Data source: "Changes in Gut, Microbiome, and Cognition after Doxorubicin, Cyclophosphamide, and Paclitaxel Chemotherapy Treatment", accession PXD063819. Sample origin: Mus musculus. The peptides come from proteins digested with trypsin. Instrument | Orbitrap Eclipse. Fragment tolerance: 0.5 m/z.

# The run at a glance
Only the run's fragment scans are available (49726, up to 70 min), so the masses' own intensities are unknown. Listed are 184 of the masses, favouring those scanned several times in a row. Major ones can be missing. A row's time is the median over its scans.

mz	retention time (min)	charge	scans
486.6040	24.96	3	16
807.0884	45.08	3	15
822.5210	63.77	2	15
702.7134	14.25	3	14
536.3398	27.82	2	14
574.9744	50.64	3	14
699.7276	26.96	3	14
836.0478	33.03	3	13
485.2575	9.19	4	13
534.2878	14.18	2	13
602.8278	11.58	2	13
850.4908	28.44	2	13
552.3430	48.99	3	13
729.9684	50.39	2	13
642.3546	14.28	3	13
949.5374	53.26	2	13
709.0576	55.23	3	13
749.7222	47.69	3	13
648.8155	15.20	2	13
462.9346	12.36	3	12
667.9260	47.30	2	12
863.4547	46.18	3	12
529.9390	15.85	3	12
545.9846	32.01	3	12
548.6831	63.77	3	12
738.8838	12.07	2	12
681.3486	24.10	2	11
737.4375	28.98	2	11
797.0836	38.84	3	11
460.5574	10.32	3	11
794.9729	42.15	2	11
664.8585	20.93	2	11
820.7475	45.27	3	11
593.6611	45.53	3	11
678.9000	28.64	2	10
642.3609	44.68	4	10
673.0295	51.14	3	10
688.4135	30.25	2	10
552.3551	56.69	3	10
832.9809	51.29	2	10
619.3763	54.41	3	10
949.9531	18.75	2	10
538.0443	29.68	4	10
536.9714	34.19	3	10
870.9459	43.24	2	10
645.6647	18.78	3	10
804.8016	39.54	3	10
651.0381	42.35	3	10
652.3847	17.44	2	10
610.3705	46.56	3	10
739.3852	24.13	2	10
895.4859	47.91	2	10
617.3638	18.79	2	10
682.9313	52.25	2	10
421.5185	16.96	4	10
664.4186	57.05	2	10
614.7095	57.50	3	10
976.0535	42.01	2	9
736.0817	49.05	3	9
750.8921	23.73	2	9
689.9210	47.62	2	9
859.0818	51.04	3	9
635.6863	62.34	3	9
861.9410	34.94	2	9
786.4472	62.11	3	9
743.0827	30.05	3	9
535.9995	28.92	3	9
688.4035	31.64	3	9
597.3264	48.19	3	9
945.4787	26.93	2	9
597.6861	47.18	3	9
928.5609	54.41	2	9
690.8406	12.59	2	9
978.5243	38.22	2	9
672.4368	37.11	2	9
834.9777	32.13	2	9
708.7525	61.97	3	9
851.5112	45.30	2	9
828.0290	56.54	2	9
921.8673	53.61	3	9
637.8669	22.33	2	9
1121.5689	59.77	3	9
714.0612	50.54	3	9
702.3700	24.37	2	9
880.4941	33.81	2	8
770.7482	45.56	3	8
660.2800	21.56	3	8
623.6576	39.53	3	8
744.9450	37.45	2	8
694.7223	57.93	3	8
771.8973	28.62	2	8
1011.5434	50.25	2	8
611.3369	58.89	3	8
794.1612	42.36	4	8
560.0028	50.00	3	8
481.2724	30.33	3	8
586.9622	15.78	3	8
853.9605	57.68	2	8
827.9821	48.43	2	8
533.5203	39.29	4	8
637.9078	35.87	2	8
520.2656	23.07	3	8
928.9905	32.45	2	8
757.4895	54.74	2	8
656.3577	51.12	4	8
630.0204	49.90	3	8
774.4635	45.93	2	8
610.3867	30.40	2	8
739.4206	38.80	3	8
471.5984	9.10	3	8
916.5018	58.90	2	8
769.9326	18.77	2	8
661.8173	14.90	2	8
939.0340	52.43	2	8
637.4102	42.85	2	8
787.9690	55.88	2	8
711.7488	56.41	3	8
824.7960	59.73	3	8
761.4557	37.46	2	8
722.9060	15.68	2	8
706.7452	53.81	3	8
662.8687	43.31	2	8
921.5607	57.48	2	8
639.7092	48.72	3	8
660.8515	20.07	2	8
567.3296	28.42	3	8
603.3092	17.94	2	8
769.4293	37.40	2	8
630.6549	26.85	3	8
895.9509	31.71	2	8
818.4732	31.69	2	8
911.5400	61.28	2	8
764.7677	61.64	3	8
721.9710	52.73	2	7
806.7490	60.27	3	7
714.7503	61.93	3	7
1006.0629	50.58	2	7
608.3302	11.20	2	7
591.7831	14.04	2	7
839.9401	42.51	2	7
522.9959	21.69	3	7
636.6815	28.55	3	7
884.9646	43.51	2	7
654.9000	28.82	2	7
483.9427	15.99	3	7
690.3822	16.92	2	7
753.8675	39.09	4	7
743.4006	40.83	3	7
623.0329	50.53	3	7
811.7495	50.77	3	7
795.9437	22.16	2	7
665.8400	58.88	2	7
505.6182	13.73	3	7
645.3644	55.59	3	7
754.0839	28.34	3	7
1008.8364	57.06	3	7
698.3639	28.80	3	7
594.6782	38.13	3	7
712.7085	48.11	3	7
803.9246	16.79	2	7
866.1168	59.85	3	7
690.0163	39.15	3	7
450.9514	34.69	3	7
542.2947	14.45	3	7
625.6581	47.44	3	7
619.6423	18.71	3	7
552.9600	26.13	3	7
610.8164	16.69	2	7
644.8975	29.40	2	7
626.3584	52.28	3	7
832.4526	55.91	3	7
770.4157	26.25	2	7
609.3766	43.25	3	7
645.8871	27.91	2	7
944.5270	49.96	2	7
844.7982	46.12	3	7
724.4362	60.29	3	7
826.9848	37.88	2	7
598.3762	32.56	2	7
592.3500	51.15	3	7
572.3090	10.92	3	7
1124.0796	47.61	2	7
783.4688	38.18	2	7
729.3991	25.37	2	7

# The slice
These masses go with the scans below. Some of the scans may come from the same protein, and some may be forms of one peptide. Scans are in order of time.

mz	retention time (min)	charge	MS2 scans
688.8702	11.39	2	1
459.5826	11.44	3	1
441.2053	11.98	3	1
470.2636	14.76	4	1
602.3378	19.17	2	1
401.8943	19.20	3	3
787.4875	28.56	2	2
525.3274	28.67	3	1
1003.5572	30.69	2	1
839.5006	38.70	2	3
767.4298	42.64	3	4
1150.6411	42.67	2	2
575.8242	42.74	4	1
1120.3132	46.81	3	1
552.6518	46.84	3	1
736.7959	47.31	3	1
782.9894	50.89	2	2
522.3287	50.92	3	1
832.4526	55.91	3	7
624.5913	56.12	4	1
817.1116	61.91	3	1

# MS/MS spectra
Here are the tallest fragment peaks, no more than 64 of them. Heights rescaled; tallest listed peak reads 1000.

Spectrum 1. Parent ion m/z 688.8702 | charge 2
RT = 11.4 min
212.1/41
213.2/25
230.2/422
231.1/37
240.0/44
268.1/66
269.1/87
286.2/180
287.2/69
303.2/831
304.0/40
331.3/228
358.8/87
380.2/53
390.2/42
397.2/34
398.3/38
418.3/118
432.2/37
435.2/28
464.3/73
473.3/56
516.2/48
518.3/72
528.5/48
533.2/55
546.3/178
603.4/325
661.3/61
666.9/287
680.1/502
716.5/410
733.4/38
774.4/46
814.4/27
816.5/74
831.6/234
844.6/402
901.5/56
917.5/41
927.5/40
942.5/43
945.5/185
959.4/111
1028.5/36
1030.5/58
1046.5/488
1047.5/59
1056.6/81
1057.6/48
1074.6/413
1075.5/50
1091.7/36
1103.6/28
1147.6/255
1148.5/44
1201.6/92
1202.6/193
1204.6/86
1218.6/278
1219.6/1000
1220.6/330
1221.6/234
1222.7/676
Call: [TMT6plex]-TSQGLQTEQR
Assignment confidence: confident, 99%
Source protein: Complement C3 (C3, P01027)
Peak annotations: y2-NH3 286.2 | y2 or a1 303.2 | b1 331.3 | a2 390.2 | b2 418.3 | y3 432.2 | y4-NH3 516.2 | a3 518.3 | y4 533.2 | b3 546.3 | b4 603.4 | y5 661.3 | p-H2O++ 680.1 | b5 716.5 | y6 774.4 | y7-NH3 814.4 | a6 816.5 | y7 831.6 | b6 844.6 | a7 917.5 | b7-H2O 927.5 | y8-NH3 942.5 | b7 945.5 | y8 959.4 | y9-H2O 1028.5 | y9 1046.5 | y9 13C 1047.5 | b8-H2O 1056.6 | b8 1074.6 | b8 13C 1075.5 | b9 1202.6

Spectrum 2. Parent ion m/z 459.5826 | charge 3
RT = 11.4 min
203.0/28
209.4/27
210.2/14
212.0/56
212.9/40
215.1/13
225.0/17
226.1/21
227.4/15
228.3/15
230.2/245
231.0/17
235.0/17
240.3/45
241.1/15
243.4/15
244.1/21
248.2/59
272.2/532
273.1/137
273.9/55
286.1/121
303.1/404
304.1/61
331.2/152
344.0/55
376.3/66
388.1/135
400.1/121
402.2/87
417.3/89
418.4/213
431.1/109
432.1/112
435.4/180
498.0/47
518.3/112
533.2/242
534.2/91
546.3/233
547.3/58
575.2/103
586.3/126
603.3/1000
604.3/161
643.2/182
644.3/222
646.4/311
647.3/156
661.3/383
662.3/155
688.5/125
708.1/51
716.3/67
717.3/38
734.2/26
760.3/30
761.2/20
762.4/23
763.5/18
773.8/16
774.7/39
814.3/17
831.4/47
The same neutral mass as scan 1, at another charge and at about the same time. The peaks in common include that scan's b3, b4, b5, y3, y4, y5 and y7.
Call: [TMT6plex]-TSQGLQTEQR
Assignment confidence: confident, 99%
Source protein: Complement C3 (C3, P01027)
Peak annotations: y2-NH3 286.1 | y2 303.1 | b1 or y5++ 331.2 | y6++ 388.1 | y3 432.1 | a3 518.3 | y4 533.2 | y4 13C 534.2 | b3 546.3 | b3 13C 547.3 | b4-NH3 586.3 | b4 603.3 | b4 13C 604.3 | y5-H2O 643.2 | y5-NH3 644.3 | y5 661.3 | y5 13C 662.3 | b5 716.3 | b5 13C 717.3 | y7 831.4

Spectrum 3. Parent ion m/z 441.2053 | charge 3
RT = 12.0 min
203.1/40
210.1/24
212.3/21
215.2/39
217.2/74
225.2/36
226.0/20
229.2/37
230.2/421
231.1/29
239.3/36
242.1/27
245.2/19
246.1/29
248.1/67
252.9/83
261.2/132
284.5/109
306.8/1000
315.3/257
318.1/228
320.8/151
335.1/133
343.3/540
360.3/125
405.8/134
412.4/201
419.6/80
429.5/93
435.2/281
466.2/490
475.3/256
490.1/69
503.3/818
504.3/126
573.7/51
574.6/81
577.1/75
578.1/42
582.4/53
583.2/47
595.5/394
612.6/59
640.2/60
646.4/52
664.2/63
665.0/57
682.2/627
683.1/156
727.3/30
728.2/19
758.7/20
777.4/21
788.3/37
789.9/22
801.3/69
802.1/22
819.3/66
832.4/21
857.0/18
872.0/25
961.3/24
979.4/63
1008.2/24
Call: [TMT6plex]-LC[Carbamidomethyl]HSEMC[Carbamidomethyl]R
Assignment confidence: confident, 99%
Source protein: Complement C3 (C3, P01027)
Peak annotations: a1 315.3 | y2-NH3 318.1 | b3++ 320.8 | y2 335.1 | b1 343.3 | p-H2O+++ 435.2 | y3 466.2 | a2 475.3 | y7++ 490.1 | b2 503.3 | b2 13C 504.3 | b7++ 574.6 | y5 682.2 | y5 13C 683.1 | b4 727.3 | y6 819.3 | y7 979.4

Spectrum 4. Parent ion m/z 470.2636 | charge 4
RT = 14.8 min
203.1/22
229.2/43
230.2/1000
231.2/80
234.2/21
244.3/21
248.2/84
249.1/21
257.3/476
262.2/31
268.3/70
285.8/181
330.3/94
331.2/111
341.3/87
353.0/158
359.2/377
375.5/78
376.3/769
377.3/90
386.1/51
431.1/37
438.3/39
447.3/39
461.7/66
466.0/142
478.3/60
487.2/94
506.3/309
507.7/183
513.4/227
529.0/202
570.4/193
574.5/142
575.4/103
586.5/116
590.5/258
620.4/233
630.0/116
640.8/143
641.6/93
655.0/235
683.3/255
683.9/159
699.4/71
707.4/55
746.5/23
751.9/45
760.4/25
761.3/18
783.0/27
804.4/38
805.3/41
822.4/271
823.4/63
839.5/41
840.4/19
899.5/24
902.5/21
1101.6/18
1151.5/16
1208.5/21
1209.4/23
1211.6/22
Call: [TMT6plex]-EFNSDK[TMT6plex]EGHK[TMT6plex]
Assignment confidence: confident, 99%
Source protein: Complement C3 (C3, P01027)
Peak annotations: y2++ 257.3 | y3++ 285.8 | a1 331.2 | y5+++ 353.0 | b1 359.2 | y1 376.3 | y1 13C 377.3 | p-H2O++++ 466.0 | a2 478.3 | b2 506.3 | y9+++ 507.7 | y2 513.4 | y5++ 529.0 | y3 570.4 | y6++ 586.5 | b6++ 590.5 | b3 620.4 | y7++ 630.0 | b7++ 655.0 | b8++ 683.3 | y4 699.4 | b4 707.4 | y9++ 760.4 | b5-H2O 804.4 | b5 822.4 | b5 13C 823.4

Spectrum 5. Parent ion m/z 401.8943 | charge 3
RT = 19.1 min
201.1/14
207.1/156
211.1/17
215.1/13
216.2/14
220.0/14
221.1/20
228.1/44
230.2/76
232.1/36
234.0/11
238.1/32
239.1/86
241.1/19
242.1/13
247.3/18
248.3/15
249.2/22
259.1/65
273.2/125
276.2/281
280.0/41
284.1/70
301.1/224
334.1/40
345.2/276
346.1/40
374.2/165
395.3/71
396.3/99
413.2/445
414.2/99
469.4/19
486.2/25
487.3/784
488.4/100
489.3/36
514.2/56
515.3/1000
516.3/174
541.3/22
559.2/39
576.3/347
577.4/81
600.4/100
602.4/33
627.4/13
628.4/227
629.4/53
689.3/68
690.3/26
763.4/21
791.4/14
Call: [TMT6plex]-DGLLYHTR
Assignment confidence: confident, 99%
Source protein: Cadherin-17 (Cdh17, Q9R100)
Peak annotations: y3++ 207.1 | y2-NH3 259.1 | y2 276.2 | b1 or y5++ 345.2 | a2 374.2 | y3-H2O 395.3 | y3 413.2 | y3 13C 414.2 | a3 487.3 | b3 or b7++ 515.3 | y4 576.3 | y4 13C 577.4 | b4 628.4 | b4 13C 629.4 | y5 689.3 | y5 13C 690.3 | b5 791.4

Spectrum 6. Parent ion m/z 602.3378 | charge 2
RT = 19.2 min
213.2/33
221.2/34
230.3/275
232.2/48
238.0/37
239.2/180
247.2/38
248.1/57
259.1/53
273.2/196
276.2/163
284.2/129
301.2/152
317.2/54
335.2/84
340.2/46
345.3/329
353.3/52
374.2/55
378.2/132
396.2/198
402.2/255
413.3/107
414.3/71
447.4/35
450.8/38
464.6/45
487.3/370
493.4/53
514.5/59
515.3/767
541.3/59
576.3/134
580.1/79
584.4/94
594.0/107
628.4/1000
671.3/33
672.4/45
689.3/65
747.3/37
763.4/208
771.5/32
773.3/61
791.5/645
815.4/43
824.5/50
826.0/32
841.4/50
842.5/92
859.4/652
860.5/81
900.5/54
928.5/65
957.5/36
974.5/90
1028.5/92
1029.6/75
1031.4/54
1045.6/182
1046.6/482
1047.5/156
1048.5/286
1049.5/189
The same neutral mass as scan 5, at another charge and at about the same time. The peaks in common include scan 5's b4, b5, y2, y3 and y4.
Call: [TMT6plex]-DGLLYHTR
Assignment confidence: confident, 99%
Source protein: Cadherin-17 (Cdh17, Q9R100)
Peak annotations: y2-NH3 259.1 | y2 276.2 | a1 317.2 | b1 345.3 | a2 374.2 | y3-NH3 396.2 | b2 402.2 | y3 413.3 | a3 487.3 | b3 515.3 | y4 576.3 | b4 628.4 | y5-H2O 671.3 | y5-NH3 672.4 | b5 791.5 | y7-NH3 842.5 | y7 859.4 | y7 13C 860.5 | a6 900.5 | b6 928.5 | b7 1029.6

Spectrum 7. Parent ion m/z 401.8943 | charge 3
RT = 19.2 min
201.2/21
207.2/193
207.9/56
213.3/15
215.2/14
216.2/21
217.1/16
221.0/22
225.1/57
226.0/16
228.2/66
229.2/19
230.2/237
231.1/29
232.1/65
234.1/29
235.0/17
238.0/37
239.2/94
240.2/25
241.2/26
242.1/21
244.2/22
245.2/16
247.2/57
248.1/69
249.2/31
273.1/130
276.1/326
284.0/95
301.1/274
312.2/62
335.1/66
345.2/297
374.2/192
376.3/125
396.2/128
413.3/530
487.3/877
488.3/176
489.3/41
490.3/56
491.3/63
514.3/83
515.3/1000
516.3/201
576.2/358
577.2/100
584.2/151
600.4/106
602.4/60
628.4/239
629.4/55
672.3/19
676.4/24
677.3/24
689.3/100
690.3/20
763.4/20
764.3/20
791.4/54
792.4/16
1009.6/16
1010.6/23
The same precursor as scan 5 and at about the same time. The peaks in common include that scan's b4, b5, y2, y3, y3++, y4 and y5.
Call: [TMT6plex]-DGLLYHTR
Assignment confidence: confident, 99%
Source protein: Cadherin-17 (Cdh17, Q9R100)
Peak annotations: y3++ 207.2 | y2 276.1 | b1 or y5++ 345.2 | a2 374.2 | y3 413.3 | a3 487.3 | b3 or b7++ 515.3 | y4 576.2 | y4 13C 577.2 | b4 628.4 | b4 13C 629.4 | y5 689.3 | y5 13C 690.3 | b5 791.4 | b5 13C 792.4

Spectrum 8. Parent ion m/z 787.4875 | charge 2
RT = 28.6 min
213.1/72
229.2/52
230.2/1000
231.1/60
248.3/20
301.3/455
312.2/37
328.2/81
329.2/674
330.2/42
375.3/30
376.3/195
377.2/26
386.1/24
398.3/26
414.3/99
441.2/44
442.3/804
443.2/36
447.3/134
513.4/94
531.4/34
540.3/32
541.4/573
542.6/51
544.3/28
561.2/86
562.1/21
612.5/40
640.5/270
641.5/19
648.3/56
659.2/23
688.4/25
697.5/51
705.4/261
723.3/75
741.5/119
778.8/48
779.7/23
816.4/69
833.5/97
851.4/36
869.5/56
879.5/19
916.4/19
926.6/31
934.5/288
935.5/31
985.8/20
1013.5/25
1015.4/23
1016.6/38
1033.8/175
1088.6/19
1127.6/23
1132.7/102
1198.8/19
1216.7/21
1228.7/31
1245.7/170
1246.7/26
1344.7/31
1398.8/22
Call: [TMT6plex]-VLVVTQGSNAK[TMT6plex]
Assignment confidence: confident, 99%
Source protein: Complement C3 (C3, P01027)
Peak annotations: a1 301.3 | b1 329.2 | y1 376.3 | y1 13C 377.2 | a2 414.3 | b2 442.3 | b2 13C 443.2 | y2 447.3 | a3 513.4 | b3 541.4 | b3 13C 542.6 | y3-NH3 544.3 | y3 561.2 | y3 13C 562.1 | a4 612.5 | b4 640.5 | b4 13C 641.5 | y4 648.3 | y5-NH3 688.4 | y5 705.4 | b5 741.5 | y6-NH3 816.4 | y6 833.5 | b6 869.5 | y7-H2O 916.4 | b7 926.6 | y7 934.5 | y7 13C 935.5 | b8 1013.5 | y8-NH3 1016.6 | y8 1033.8 | b9 1127.6 | y9 1132.7 | b10 1198.8 | y10-NH3 1228.7 | y10 1245.7 | y10 13C 1246.7

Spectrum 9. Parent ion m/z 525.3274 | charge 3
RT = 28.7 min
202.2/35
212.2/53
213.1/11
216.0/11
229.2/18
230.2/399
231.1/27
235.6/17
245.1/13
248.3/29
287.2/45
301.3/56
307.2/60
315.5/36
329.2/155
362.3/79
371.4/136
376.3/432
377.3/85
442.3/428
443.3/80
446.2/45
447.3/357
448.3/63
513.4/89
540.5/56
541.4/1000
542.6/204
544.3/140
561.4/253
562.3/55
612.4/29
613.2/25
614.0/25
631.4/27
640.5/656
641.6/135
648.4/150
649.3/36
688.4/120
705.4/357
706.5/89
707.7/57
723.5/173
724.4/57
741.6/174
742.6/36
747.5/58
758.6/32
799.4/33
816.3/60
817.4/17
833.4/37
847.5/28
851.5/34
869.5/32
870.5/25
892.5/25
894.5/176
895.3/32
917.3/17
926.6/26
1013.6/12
Same neutral mass as scan 8, in a different charge state and at about the same time. The peaks in common include that scan's b7, b8, y1, y2, y3, y4, y5 and y6.
Call: [TMT6plex]-VLVVTQGSNAK[TMT6plex]
Assignment confidence: confident, 99%
Source protein: Complement C3 (C3, P01027)
Peak annotations: a1 301.3 | b1 329.2 | b5-H2O++ 362.3 | b5++ 371.4 | y1 376.3 | y1 13C 377.3 | b2 442.3 | b2 13C 443.3 | y2 447.3 | y2 13C 448.3 | a3 513.4 | b3 541.4 | y3-NH3 544.3 | y3 561.4 | y3 13C 562.3 | y4-NH3 631.4 | b4 640.5 | b4 13C 641.6 | y4 648.4 | y4 13C 649.3 | y5-NH3 688.4 | y5 705.4 | y5 13C 706.5 | b5-H2O 723.5 | b5-H2O 13C 724.4 | b5 741.6 | b5 13C 742.6 | y6 833.4 | b6 869.5 | b7 926.6 | b8 1013.6

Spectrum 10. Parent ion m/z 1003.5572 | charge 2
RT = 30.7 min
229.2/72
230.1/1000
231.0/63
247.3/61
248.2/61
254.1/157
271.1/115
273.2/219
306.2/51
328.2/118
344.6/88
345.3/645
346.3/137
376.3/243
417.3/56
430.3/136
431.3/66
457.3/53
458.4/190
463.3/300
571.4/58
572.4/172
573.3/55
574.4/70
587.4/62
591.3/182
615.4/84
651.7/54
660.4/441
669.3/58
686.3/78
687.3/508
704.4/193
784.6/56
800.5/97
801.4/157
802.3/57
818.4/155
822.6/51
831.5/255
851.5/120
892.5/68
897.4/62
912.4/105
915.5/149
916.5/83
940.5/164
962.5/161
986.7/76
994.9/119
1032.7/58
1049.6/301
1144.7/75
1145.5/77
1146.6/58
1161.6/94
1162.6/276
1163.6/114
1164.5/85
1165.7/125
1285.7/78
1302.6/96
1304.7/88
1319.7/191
Call: [TMT6plex]-DINDNRPTFLQSK[TMT6plex]
Assignment confidence: confident, 99%
Source protein: Cadherin-17 (Cdh17, Q9R100)
Peak annotations: b1 345.3 | y1 376.3 | a2 430.3 | b2 458.4 | y2 463.3 | b3 572.4 | y3-NH3 574.4 | y3 591.3 | y9++ 660.4 | b4-H2O 669.3 | b4 687.3 | y4 704.4 | b5 801.4 | b5 13C 802.3 | y12-H2O++ 822.6 | y12++ 831.5 | y5 851.5 | b6-NH3 940.5 | p-H2O++ 994.9 | y7-NH3 1032.7 | y7 1049.6 | b9-NH3 1285.7 | b9 1302.6 | y9 1319.7

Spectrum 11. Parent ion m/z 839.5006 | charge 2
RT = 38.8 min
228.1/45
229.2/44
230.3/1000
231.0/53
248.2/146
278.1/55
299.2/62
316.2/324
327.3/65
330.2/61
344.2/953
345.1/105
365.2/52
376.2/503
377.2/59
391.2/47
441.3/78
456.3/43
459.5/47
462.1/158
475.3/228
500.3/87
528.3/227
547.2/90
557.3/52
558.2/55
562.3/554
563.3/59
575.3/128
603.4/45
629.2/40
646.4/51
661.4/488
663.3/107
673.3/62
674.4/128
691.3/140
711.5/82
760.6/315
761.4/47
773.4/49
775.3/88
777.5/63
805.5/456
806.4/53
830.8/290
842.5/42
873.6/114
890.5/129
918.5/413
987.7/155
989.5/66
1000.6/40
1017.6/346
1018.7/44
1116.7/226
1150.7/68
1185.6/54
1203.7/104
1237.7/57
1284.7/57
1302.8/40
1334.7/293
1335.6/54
Call: [TMT6plex]-NPSYNLVVSVK[TMT6plex]
Assignment confidence: confident, 99%
Source protein: Cadherin-17 (Cdh17, Q9R100)
Peak annotations: a1 316.2 | b1 344.2 | y1 376.2 | y1 13C 377.2 | b2 441.3 | y2 475.3 | a3 500.3 | b3 528.3 | y3 562.3 | y3 13C 563.3 | y4 661.4 | a4 663.3 | b4-H2O 673.3 | b4-NH3 674.4 | b4 691.3 | y5 760.6 | y5 13C 761.4 | a5 777.5 | b5 805.5 | b5 13C 806.4 | p-H2O++ 830.8 | y6 873.6 | a6 890.5 | b6 918.5 | y7 987.7 | a7 989.5 | b7-NH3 1000.6 | b7 1017.6 | b7 13C 1018.7 | b8 1116.7 | y8 1150.7 | b9-H2O 1185.6 | b9 1203.7 | y9 1237.7 | b10-H2O 1284.7 | b10 1302.8 | y10 1334.7 | y10 13C 1335.6

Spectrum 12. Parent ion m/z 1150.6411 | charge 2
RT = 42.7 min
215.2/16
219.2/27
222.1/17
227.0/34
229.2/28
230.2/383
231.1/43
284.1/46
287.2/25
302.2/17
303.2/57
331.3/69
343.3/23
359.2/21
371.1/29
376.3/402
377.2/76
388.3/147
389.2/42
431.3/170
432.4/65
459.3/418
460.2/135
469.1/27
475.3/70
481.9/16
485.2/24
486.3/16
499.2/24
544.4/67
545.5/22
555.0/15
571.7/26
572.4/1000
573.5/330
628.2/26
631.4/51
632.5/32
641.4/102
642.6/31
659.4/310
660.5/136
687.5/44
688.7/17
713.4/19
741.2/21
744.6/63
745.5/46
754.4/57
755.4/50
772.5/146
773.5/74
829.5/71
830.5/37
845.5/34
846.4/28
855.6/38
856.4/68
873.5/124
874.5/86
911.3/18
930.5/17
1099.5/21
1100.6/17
Call: [TMT6plex]-TGAISLTPEGSQELDPVK[TMT6plex]
Assignment confidence: confident, 99%
Source protein: Cadherin-17 (Cdh17, Q9R100)
Peak annotations: a1 303.2 | b1 331.3 | y1-NH3 359.2 | y1 376.3 | y1 13C 377.2 | b2 388.3 | b2 13C 389.2 | a3 431.3 | b3 459.3 | b3 13C 460.2 | y2 475.3 | a4 544.4 | y3 572.4 | y3 13C 573.5 | a5 631.4 | b5-H2O 641.4 | b5-H2O 13C 642.6 | b5 659.4 | b5 13C 660.5 | y4 687.5 | a6 744.6 | b6-H2O 754.4 | b6 772.5 | b6 13C 773.5 | a7 845.5 | b7-H2O 855.6 | b7 873.5 | b7 13C 874.5 | b9 1099.5 | b9 13C 1100.6

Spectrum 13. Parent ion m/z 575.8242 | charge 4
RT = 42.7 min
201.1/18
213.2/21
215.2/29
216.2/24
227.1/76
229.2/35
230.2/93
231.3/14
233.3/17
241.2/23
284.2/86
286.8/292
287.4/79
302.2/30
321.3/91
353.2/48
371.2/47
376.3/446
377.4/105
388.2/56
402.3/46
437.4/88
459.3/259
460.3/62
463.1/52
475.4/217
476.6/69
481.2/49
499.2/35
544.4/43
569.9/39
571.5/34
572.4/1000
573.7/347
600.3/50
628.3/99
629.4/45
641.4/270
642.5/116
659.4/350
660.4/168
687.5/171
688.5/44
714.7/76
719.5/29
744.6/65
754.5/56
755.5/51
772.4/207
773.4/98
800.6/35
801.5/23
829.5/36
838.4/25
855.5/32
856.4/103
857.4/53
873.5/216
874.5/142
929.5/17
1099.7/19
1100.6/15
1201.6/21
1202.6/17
The same neutral mass as scan 12, in a different charge state and at about the same time. Recurring here: that scan's b5, b6, b7, b9, y1, y2, y3 and y4.
Call: [TMT6plex]-TGAISLTPEGSQELDPVK[TMT6plex]
Assignment confidence: confident, 99%
Source protein: Cadherin-17 (Cdh17, Q9R100)
Peak annotations: b3++ 230.2 | y3++ or b4++ 286.8 | y1 376.3 | y1 13C 377.4 | b2 388.2 | b7++ 437.4 | b3 459.3 | b3 13C 460.3 | y2 475.4 | y2 13C 476.6 | a4 544.4 | b10-H2O++ 569.9 | y3 572.4 | b5-H2O 641.4 | b5-H2O 13C 642.5 | b5 659.4 | b5 13C 660.4 | y4 687.5 | y4 13C 688.5 | b6-H2O 754.5 | b6 772.4 | b6 13C 773.4 | y5 800.6 | y5 13C 801.5 | b7 873.5 | b7 13C 874.5 | y6 929.5 | b9 1099.7 | b9 13C 1100.6 | y9 1201.6 | y9 13C 1202.6

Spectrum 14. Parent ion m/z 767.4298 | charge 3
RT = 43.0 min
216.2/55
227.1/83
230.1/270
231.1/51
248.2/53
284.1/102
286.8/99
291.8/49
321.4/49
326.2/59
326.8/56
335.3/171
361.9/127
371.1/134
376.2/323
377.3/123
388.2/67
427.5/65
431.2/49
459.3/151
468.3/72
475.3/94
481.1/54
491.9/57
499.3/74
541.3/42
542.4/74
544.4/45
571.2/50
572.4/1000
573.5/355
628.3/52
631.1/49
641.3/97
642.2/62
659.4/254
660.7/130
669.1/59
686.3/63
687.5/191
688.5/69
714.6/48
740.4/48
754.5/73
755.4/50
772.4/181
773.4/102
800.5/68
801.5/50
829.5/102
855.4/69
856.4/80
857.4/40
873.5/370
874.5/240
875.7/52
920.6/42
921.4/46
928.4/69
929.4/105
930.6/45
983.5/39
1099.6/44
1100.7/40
The same neutral mass as scan 12, in a different charge state and at about the same time. Recurring here: scan 12's b5, b6, b7, b9, y1, y2, y3 and y4.
Call: [TMT6plex]-TGAISLTPEGSQELDPVK[TMT6plex]
Assignment confidence: confident, 99%
Source protein: Cadherin-17 (Cdh17, Q9R100)
Peak annotations: b3++ 230.1 | y3++ or b4++ 286.8 | y1 376.2 | b2 388.2 | a3 431.2 | b3 459.3 | y2 475.3 | y3 572.4 | y3 13C 573.5 | b5-H2O 641.3 | b5 659.4 | y4 687.5 | y4 13C 688.5 | b6-H2O 754.5 | b6 772.4 | b6 13C 773.4 | y5 800.5 | b7 873.5 | b7 13C 874.5 | y15++ 921.4 | y6 929.4 | y6 13C 930.6 | b9 1099.6

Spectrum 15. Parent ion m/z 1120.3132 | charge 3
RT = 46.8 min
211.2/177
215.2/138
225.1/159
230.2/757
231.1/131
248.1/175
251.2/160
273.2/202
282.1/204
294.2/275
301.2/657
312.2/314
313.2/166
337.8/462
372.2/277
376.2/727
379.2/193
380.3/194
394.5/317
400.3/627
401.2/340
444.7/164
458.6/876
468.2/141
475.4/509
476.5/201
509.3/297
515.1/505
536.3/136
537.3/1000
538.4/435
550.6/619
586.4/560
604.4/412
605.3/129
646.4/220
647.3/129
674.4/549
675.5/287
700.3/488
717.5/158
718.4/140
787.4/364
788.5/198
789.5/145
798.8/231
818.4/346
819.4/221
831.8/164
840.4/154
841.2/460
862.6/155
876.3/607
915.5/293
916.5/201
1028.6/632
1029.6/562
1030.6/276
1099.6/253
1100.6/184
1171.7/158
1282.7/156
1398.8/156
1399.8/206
Call: [TMT6plex]-AVHHLQLAALDSHGAIVDGPVPITIEVK[TMT6plex]
Assignment confidence: confident, 99%
Source protein: Cadherin-17 (Cdh17, Q9R100)
Peak annotations: a1 273.2 | b1 301.2 | b4++ 337.8 | a2 372.2 | y1 376.2 | b5++ 394.5 | b2 400.3 | b6++ 458.6 | y2 475.4 | y2 13C 476.5 | a3 509.3 | b7++ or y7++ 515.1 | b3 537.3 | b3 13C 538.4 | b8++ 550.6 | y3 604.4 | y3 13C 605.3 | a4 646.4 | b4 674.4 | b4 13C 675.5 | y4 717.5 | b5 787.4 | b5 13C 788.5 | y5 818.4 | y5 13C 819.4 | b14++ or y14++ 840.4 | b15++ 876.3 | b6 915.5 | b6 13C 916.5 | y7 or b7 1028.6 | b8 1099.6 | b8 13C 1100.6 | b11 1398.8

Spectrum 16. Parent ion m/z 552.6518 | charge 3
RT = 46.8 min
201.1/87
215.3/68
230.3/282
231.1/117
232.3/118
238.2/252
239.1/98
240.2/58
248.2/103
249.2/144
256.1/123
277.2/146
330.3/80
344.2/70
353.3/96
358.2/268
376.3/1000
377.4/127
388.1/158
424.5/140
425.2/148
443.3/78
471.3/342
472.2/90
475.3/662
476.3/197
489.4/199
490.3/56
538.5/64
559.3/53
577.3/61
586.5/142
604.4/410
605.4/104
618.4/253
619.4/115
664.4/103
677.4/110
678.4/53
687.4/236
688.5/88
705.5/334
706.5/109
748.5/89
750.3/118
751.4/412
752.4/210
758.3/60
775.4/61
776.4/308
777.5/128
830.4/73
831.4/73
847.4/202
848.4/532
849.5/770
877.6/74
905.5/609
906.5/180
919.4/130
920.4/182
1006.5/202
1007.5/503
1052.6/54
Call: [TMT6plex]-QIFSAEFEVK[TMT6plex]
Assignment confidence: confident, 99%
Source protein: Complement C3 (C3, P01027)
Peak annotations: y2++ 238.2 | a1 330.3 | b1 358.2 | y1 376.3 | y1 13C 377.4 | a2 443.3 | b2 471.3 | b2 13C 472.2 | y2 475.3 | y3 604.4 | y3 13C 605.4 | b3 618.4 | b3 13C 619.4 | a4 677.4 | b4-H2O 687.4 | b4-H2O 13C 688.5 | b4 705.5 | b4 13C 706.5 | y4 751.4 | y4 13C 752.4 | b5 776.4 | b5 13C 777.5 | b6 905.5 | b6 13C 906.5 | b7 1052.6

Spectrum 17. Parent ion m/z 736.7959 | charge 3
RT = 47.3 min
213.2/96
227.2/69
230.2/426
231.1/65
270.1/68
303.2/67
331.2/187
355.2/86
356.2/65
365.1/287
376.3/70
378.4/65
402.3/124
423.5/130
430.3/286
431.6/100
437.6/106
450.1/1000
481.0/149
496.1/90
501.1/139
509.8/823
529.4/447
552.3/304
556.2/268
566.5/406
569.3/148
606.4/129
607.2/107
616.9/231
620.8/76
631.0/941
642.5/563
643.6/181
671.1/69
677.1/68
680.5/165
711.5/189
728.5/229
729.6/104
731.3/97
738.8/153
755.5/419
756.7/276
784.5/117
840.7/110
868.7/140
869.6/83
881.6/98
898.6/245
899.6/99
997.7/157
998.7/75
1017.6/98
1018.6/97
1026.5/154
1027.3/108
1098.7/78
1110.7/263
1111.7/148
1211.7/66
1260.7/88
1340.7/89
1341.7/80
Call: [TMT6plex]-TVVILIETPDGIPVK[TMT6plex]R
Assignment confidence: confident, 99%
Source protein: Complement C3 (C3, P01027)
Peak annotations: a1 303.2 | b1 331.2 | y4++ or y8-H2O+++ 365.1 | b5++ 378.4 | a2 402.3 | b2 430.3 | y6++ 450.1 | b3 529.4 | y8++ 556.2 | y9++ 606.4 | b4 642.5 | b4 13C 643.6 | y10++ 671.1 | y4-NH3 711.5 | y4 728.5 | y4 13C 729.6 | b5 755.5 | y12++ 784.5 | y13++ or a6 840.7 | b6 868.7 | b6 13C 869.6 | y6 898.6 | y6 13C 899.6 | b7 997.7 | b7 13C 998.7 | b15++ 1017.6 | b8 1098.7 | y8 1110.7 | y8 13C 1111.7 | y9 1211.7 | y10 1340.7 | y10 13C 1341.7

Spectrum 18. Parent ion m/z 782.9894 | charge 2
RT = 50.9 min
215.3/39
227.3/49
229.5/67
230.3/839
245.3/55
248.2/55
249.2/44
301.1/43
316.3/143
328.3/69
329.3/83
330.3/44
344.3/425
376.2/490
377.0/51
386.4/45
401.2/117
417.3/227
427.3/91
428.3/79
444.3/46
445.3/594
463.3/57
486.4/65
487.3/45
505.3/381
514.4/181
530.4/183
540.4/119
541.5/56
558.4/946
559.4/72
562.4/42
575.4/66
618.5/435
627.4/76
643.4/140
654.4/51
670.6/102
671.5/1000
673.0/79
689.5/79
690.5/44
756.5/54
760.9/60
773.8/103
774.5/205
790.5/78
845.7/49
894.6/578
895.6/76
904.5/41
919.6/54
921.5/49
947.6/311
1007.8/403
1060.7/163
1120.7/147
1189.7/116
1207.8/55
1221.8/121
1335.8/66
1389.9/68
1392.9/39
Call: [TMT6plex]-NTLIIYLEK[TMT6plex]
Assignment confidence: confident, 99%
Source protein: Complement C3 (C3, P01027)
Peak annotations: a1 316.3 | b1 344.3 | y1 376.2 | y1 13C 377.0 | a2 417.3 | b2-H2O 427.3 | b2 445.3 | y2 505.3 | a3 530.4 | b3-H2O 540.4 | b3-H2O 13C 541.5 | b3 558.4 | b3 13C 559.4 | y3 618.5 | a4 643.4 | b4-NH3 654.4 | b4 671.5 | a5 756.5 | p-H2O++ 773.8 | y5 894.6 | y5 13C 895.6 | a6 919.6 | b6 947.6 | y6 1007.8 | b7 1060.7 | y7 1120.7 | b8 1189.7 | y8 1221.8

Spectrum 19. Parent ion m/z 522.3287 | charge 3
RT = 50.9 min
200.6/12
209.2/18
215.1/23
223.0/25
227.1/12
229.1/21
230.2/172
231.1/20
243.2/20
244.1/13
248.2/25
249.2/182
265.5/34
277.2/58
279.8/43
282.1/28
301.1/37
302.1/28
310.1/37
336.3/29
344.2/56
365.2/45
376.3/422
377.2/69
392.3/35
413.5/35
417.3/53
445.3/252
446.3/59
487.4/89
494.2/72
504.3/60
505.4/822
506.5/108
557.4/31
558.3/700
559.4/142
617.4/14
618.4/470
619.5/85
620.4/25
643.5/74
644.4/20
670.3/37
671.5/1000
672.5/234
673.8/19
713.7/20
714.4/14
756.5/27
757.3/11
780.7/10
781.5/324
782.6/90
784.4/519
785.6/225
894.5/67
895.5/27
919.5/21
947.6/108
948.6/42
The same neutral mass as scan 18, in a different charge state and at about the same time. The peaks in common include scan 18's b2, b3, b4, b6, y1, y2, y3 and y5.
Call: [TMT6plex]-NTLIIYLEK[TMT6plex]
Assignment confidence: confident, 99%
Source protein: Complement C3 (C3, P01027)
Peak annotations: b4++ 336.3 | b1 344.2 | y1 376.3 | y1 13C 377.2 | a2 417.3 | b2 445.3 | b2 13C 446.3 | y2-H2O 487.4 | y6++ 504.3 | y2 505.4 | y2 13C 506.5 | b3 558.3 | b3 13C 559.4 | y3 618.4 | y3 13C 619.5 | b4 671.5 | b4 13C 672.5 | y4 781.5 | y4 13C 782.6 | b5 784.4 | b5 13C 785.6 | y5 894.5 | y5 13C 895.5 | b6 947.6 | b6 13C 948.6

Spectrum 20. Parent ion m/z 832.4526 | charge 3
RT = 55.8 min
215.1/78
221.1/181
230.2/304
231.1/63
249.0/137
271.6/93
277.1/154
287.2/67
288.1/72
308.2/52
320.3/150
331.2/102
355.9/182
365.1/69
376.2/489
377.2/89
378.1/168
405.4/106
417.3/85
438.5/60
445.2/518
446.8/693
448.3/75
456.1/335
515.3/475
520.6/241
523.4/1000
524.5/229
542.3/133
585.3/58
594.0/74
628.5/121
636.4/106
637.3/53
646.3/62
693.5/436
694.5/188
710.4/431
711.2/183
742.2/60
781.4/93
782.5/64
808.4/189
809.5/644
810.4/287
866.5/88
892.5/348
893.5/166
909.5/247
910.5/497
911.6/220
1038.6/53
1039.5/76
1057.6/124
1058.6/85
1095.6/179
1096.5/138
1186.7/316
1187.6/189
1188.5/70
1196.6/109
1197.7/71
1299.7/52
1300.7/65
Call: [TMT6plex]-TNPPAVTFELTGETDGIFK[TMT6plex]
Assignment confidence: confident, 99%
Source protein: Cadherin-17 (Cdh17, Q9R100)
Peak annotations: b4++ 320.3 | b1 331.2 | b5++ 355.9 | y1 376.2 | y1 13C 377.2 | a2 417.3 | b2 445.2 | y2 523.4 | y2 13C 524.5 | b3 542.3 | b9++ 594.0 | y3 636.4 | y3 13C 637.3 | y10-H2O++ 646.3 | y4 693.5 | y4 13C 694.5 | b5 710.4 | b5 13C 711.2 | y5 808.4 | b6 809.5 | b6 13C 810.4 | b7-H2O or y6-NH3 892.5 | y6 909.5 | b7 910.5 | b7 13C 911.6 | y7 1038.6 | b8-H2O 1039.5 | b8 1057.6 | b8 13C 1058.6 | y8 1095.6 | y8 13C 1096.5 | b9 1186.7 | b9 13C 1187.6 | y9 1196.6 | y9 13C 1197.7 | b10 1299.7

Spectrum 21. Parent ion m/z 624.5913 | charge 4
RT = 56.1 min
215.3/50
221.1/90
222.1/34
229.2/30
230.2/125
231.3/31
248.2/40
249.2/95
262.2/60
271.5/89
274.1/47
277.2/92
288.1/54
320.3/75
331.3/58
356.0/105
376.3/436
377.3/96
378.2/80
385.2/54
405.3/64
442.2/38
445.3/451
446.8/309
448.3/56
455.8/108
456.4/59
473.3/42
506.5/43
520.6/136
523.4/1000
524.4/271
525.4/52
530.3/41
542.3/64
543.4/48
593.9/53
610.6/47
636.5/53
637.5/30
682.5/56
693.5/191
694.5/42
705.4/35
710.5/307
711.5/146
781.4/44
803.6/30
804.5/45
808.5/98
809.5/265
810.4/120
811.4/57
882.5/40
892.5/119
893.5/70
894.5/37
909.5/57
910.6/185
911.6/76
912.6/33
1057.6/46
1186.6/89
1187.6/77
Same neutral mass as scan 20, in a different charge state and at about the same time. Shared peaks include that scan's b9, b9++, y1, y2, y3, y4, y5 and y6.
Call: [TMT6plex]-TNPPAVTFELTGETDGIFK[TMT6plex]
Assignment confidence: confident, 99%
Source protein: Cadherin-17 (Cdh17, Q9R100)
Peak annotations: y2++ 262.2 | b1 331.3 | b5++ 356.0 | y1 376.3 | y1 13C 377.3 | b2 445.3 | y2 523.4 | y2 13C 524.4 | b3 542.3 | b9++ 593.9 | y3 636.5 | y3 13C 637.5 | y4 693.5 | y4 13C 694.5 | b5 710.5 | b5 13C 711.5 | y5 808.5 | b6 809.5 | b6 13C 810.4 | b7-H2O or y6-NH3 892.5 | y6 909.5 | b7 910.6 | b7 13C 911.6 | b8 1057.6 | b9 1186.6 | b9 13C 1187.6

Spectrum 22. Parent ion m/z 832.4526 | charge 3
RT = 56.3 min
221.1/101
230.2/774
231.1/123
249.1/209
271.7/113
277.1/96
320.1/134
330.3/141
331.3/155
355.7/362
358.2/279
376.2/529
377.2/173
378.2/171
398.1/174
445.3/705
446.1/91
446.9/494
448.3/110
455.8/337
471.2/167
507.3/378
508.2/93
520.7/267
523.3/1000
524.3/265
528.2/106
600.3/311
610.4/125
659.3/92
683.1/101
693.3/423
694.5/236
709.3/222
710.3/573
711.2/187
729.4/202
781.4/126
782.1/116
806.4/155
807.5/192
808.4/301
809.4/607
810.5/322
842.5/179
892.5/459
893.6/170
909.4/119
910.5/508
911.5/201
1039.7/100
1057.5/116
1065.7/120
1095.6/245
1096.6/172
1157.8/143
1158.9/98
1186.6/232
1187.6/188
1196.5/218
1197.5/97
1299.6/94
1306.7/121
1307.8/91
The same precursor as scan 20 and at about the same time. Recurring here: scan 20's b10, y1, y2, y4, y5, y6, y8 and y9.
Call: [TMT6plex]-TNPPAVTFELTGETDGIFK[TMT6plex]
Assignment confidence: confident, 99%
Source protein: Cadherin-17 (Cdh17, Q9R100)
Peak annotations: b1 331.3 | b5++ 355.7 | y1-H2O 358.2 | y1 376.2 | y1 13C 377.2 | b2 445.3 | b2 13C 446.1 | y2 523.3 | y4 693.3 | y4 13C 694.5 | b5 710.3 | b5 13C 711.2 | b12++ 729.4 | a6 781.4 | y5 808.4 | b6 809.4 | b6 13C 810.5 | y6 909.4 | b7 910.5 | b7 13C 911.5 | b8 1057.5 | y8 1095.6 | y8 13C 1096.6 | b9 1186.6 | b9 13C 1187.6 | y9 1196.5 | y9 13C 1197.5 | b10 1299.6

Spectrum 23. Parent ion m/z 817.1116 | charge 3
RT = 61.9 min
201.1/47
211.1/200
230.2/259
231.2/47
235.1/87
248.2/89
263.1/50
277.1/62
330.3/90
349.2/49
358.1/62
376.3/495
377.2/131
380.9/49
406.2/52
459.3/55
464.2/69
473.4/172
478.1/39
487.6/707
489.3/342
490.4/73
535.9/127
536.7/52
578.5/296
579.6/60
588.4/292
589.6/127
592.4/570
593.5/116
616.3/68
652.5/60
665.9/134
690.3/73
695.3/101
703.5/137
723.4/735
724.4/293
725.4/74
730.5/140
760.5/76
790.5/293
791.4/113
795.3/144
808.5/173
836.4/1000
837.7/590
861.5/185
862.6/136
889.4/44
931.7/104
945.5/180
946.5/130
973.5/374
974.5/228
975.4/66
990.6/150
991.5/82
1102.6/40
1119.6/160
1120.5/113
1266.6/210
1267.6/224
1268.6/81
Call: [TMT6plex]-FSQMLHPIFEEASDVIK[TMT6plex]
Assignment confidence: confident, 99%
Source protein: Endoplasmic reticulum resident protein 44 (Erp44, Q9D1Q6)
Peak annotations: a1 349.2 | y1 376.3 | b2 464.2 | b6++ 487.6 | y2 489.3 | y2 13C 490.4 | b7++ 535.9 | y3 588.4 | y3 13C 589.6 | b8++ 592.4 | b9++ 665.9 | y10++ 690.3 | y4 703.5 | b4 723.4 | b4 13C 724.4 | b10++ 730.5 | y5 790.5 | y5 13C 791.4 | b11++ 795.3 | a5 808.5 | b5 836.4 | y6 861.5 | b14++ 931.7 | a6 945.5 | b6 973.5 | b6 13C 974.5 | y7 990.6 | y7 13C 991.5 | y8-NH3 1102.6 | y8 1119.6 | y8 13C 1120.5 | y9 1266.6

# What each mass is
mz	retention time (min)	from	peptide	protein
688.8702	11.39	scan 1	[TMT6plex]-TSQGLQTEQR	C3
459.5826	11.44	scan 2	[TMT6plex]-TSQGLQTEQR	C3
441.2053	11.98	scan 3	[TMT6plex]-LC[Carbamidomethyl]HSEMC[Carbamidomethyl]R	C3
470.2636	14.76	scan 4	[TMT6plex]-EFNSDK[TMT6plex]EGHK[TMT6plex]	C3
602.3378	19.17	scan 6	[TMT6plex]-DGLLYHTR	Cdh17
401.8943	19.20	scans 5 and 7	[TMT6plex]-DGLLYHTR	Cdh17
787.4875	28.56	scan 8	[TMT6plex]-VLVVTQGSNAK[TMT6plex]	C3
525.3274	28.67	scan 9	[TMT6plex]-VLVVTQGSNAK[TMT6plex]	C3
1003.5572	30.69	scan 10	[TMT6plex]-DINDNRPTFLQSK[TMT6plex]	Cdh17
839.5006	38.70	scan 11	[TMT6plex]-NPSYNLVVSVK[TMT6plex]	Cdh17
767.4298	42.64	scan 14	[TMT6plex]-TGAISLTPEGSQELDPVK[TMT6plex]	Cdh17
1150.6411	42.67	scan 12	[TMT6plex]-TGAISLTPEGSQELDPVK[TMT6plex]	Cdh17
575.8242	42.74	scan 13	[TMT6plex]-TGAISLTPEGSQELDPVK[TMT6plex]	Cdh17
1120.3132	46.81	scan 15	[TMT6plex]-AVHHLQLAALDSHGAIVDGPVPITIEVK[TMT6plex]	Cdh17
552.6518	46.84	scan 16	[TMT6plex]-QIFSAEFEVK[TMT6plex]	C3
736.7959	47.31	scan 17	[TMT6plex]-TVVILIETPDGIPVK[TMT6plex]R	C3
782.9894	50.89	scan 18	[TMT6plex]-NTLIIYLEK[TMT6plex]	C3
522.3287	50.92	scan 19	[TMT6plex]-NTLIIYLEK[TMT6plex]	C3
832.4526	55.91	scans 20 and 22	[TMT6plex]-TNPPAVTFELTGETDGIFK[TMT6plex]	Cdh17
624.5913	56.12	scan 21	[TMT6plex]-TNPPAVTFELTGETDGIFK[TMT6plex]	Cdh17
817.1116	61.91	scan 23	[TMT6plex]-FSQMLHPIFEEASDVIK[TMT6plex]	Erp44

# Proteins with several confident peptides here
- Scans 1, 2, 3, 4, 8, 9, 16, 17, 18 and 19: 7 peptides of Complement C3 (C3, P01027). These scans cover residues 96-105, 163-178, 217-226, 388-398, 647-656, 1442-1450 and 1505-1512 of its 1663 residues.
- Scans 5, 6, 7, 10, 11, 12, 13, 14, 15, 20, 21 and 22: 6 peptides of Cadherin-17 (Cdh17, Q9R100). These scans cover residues 52-70, 74-81, 89-129 and 185-213 of its 827 residues.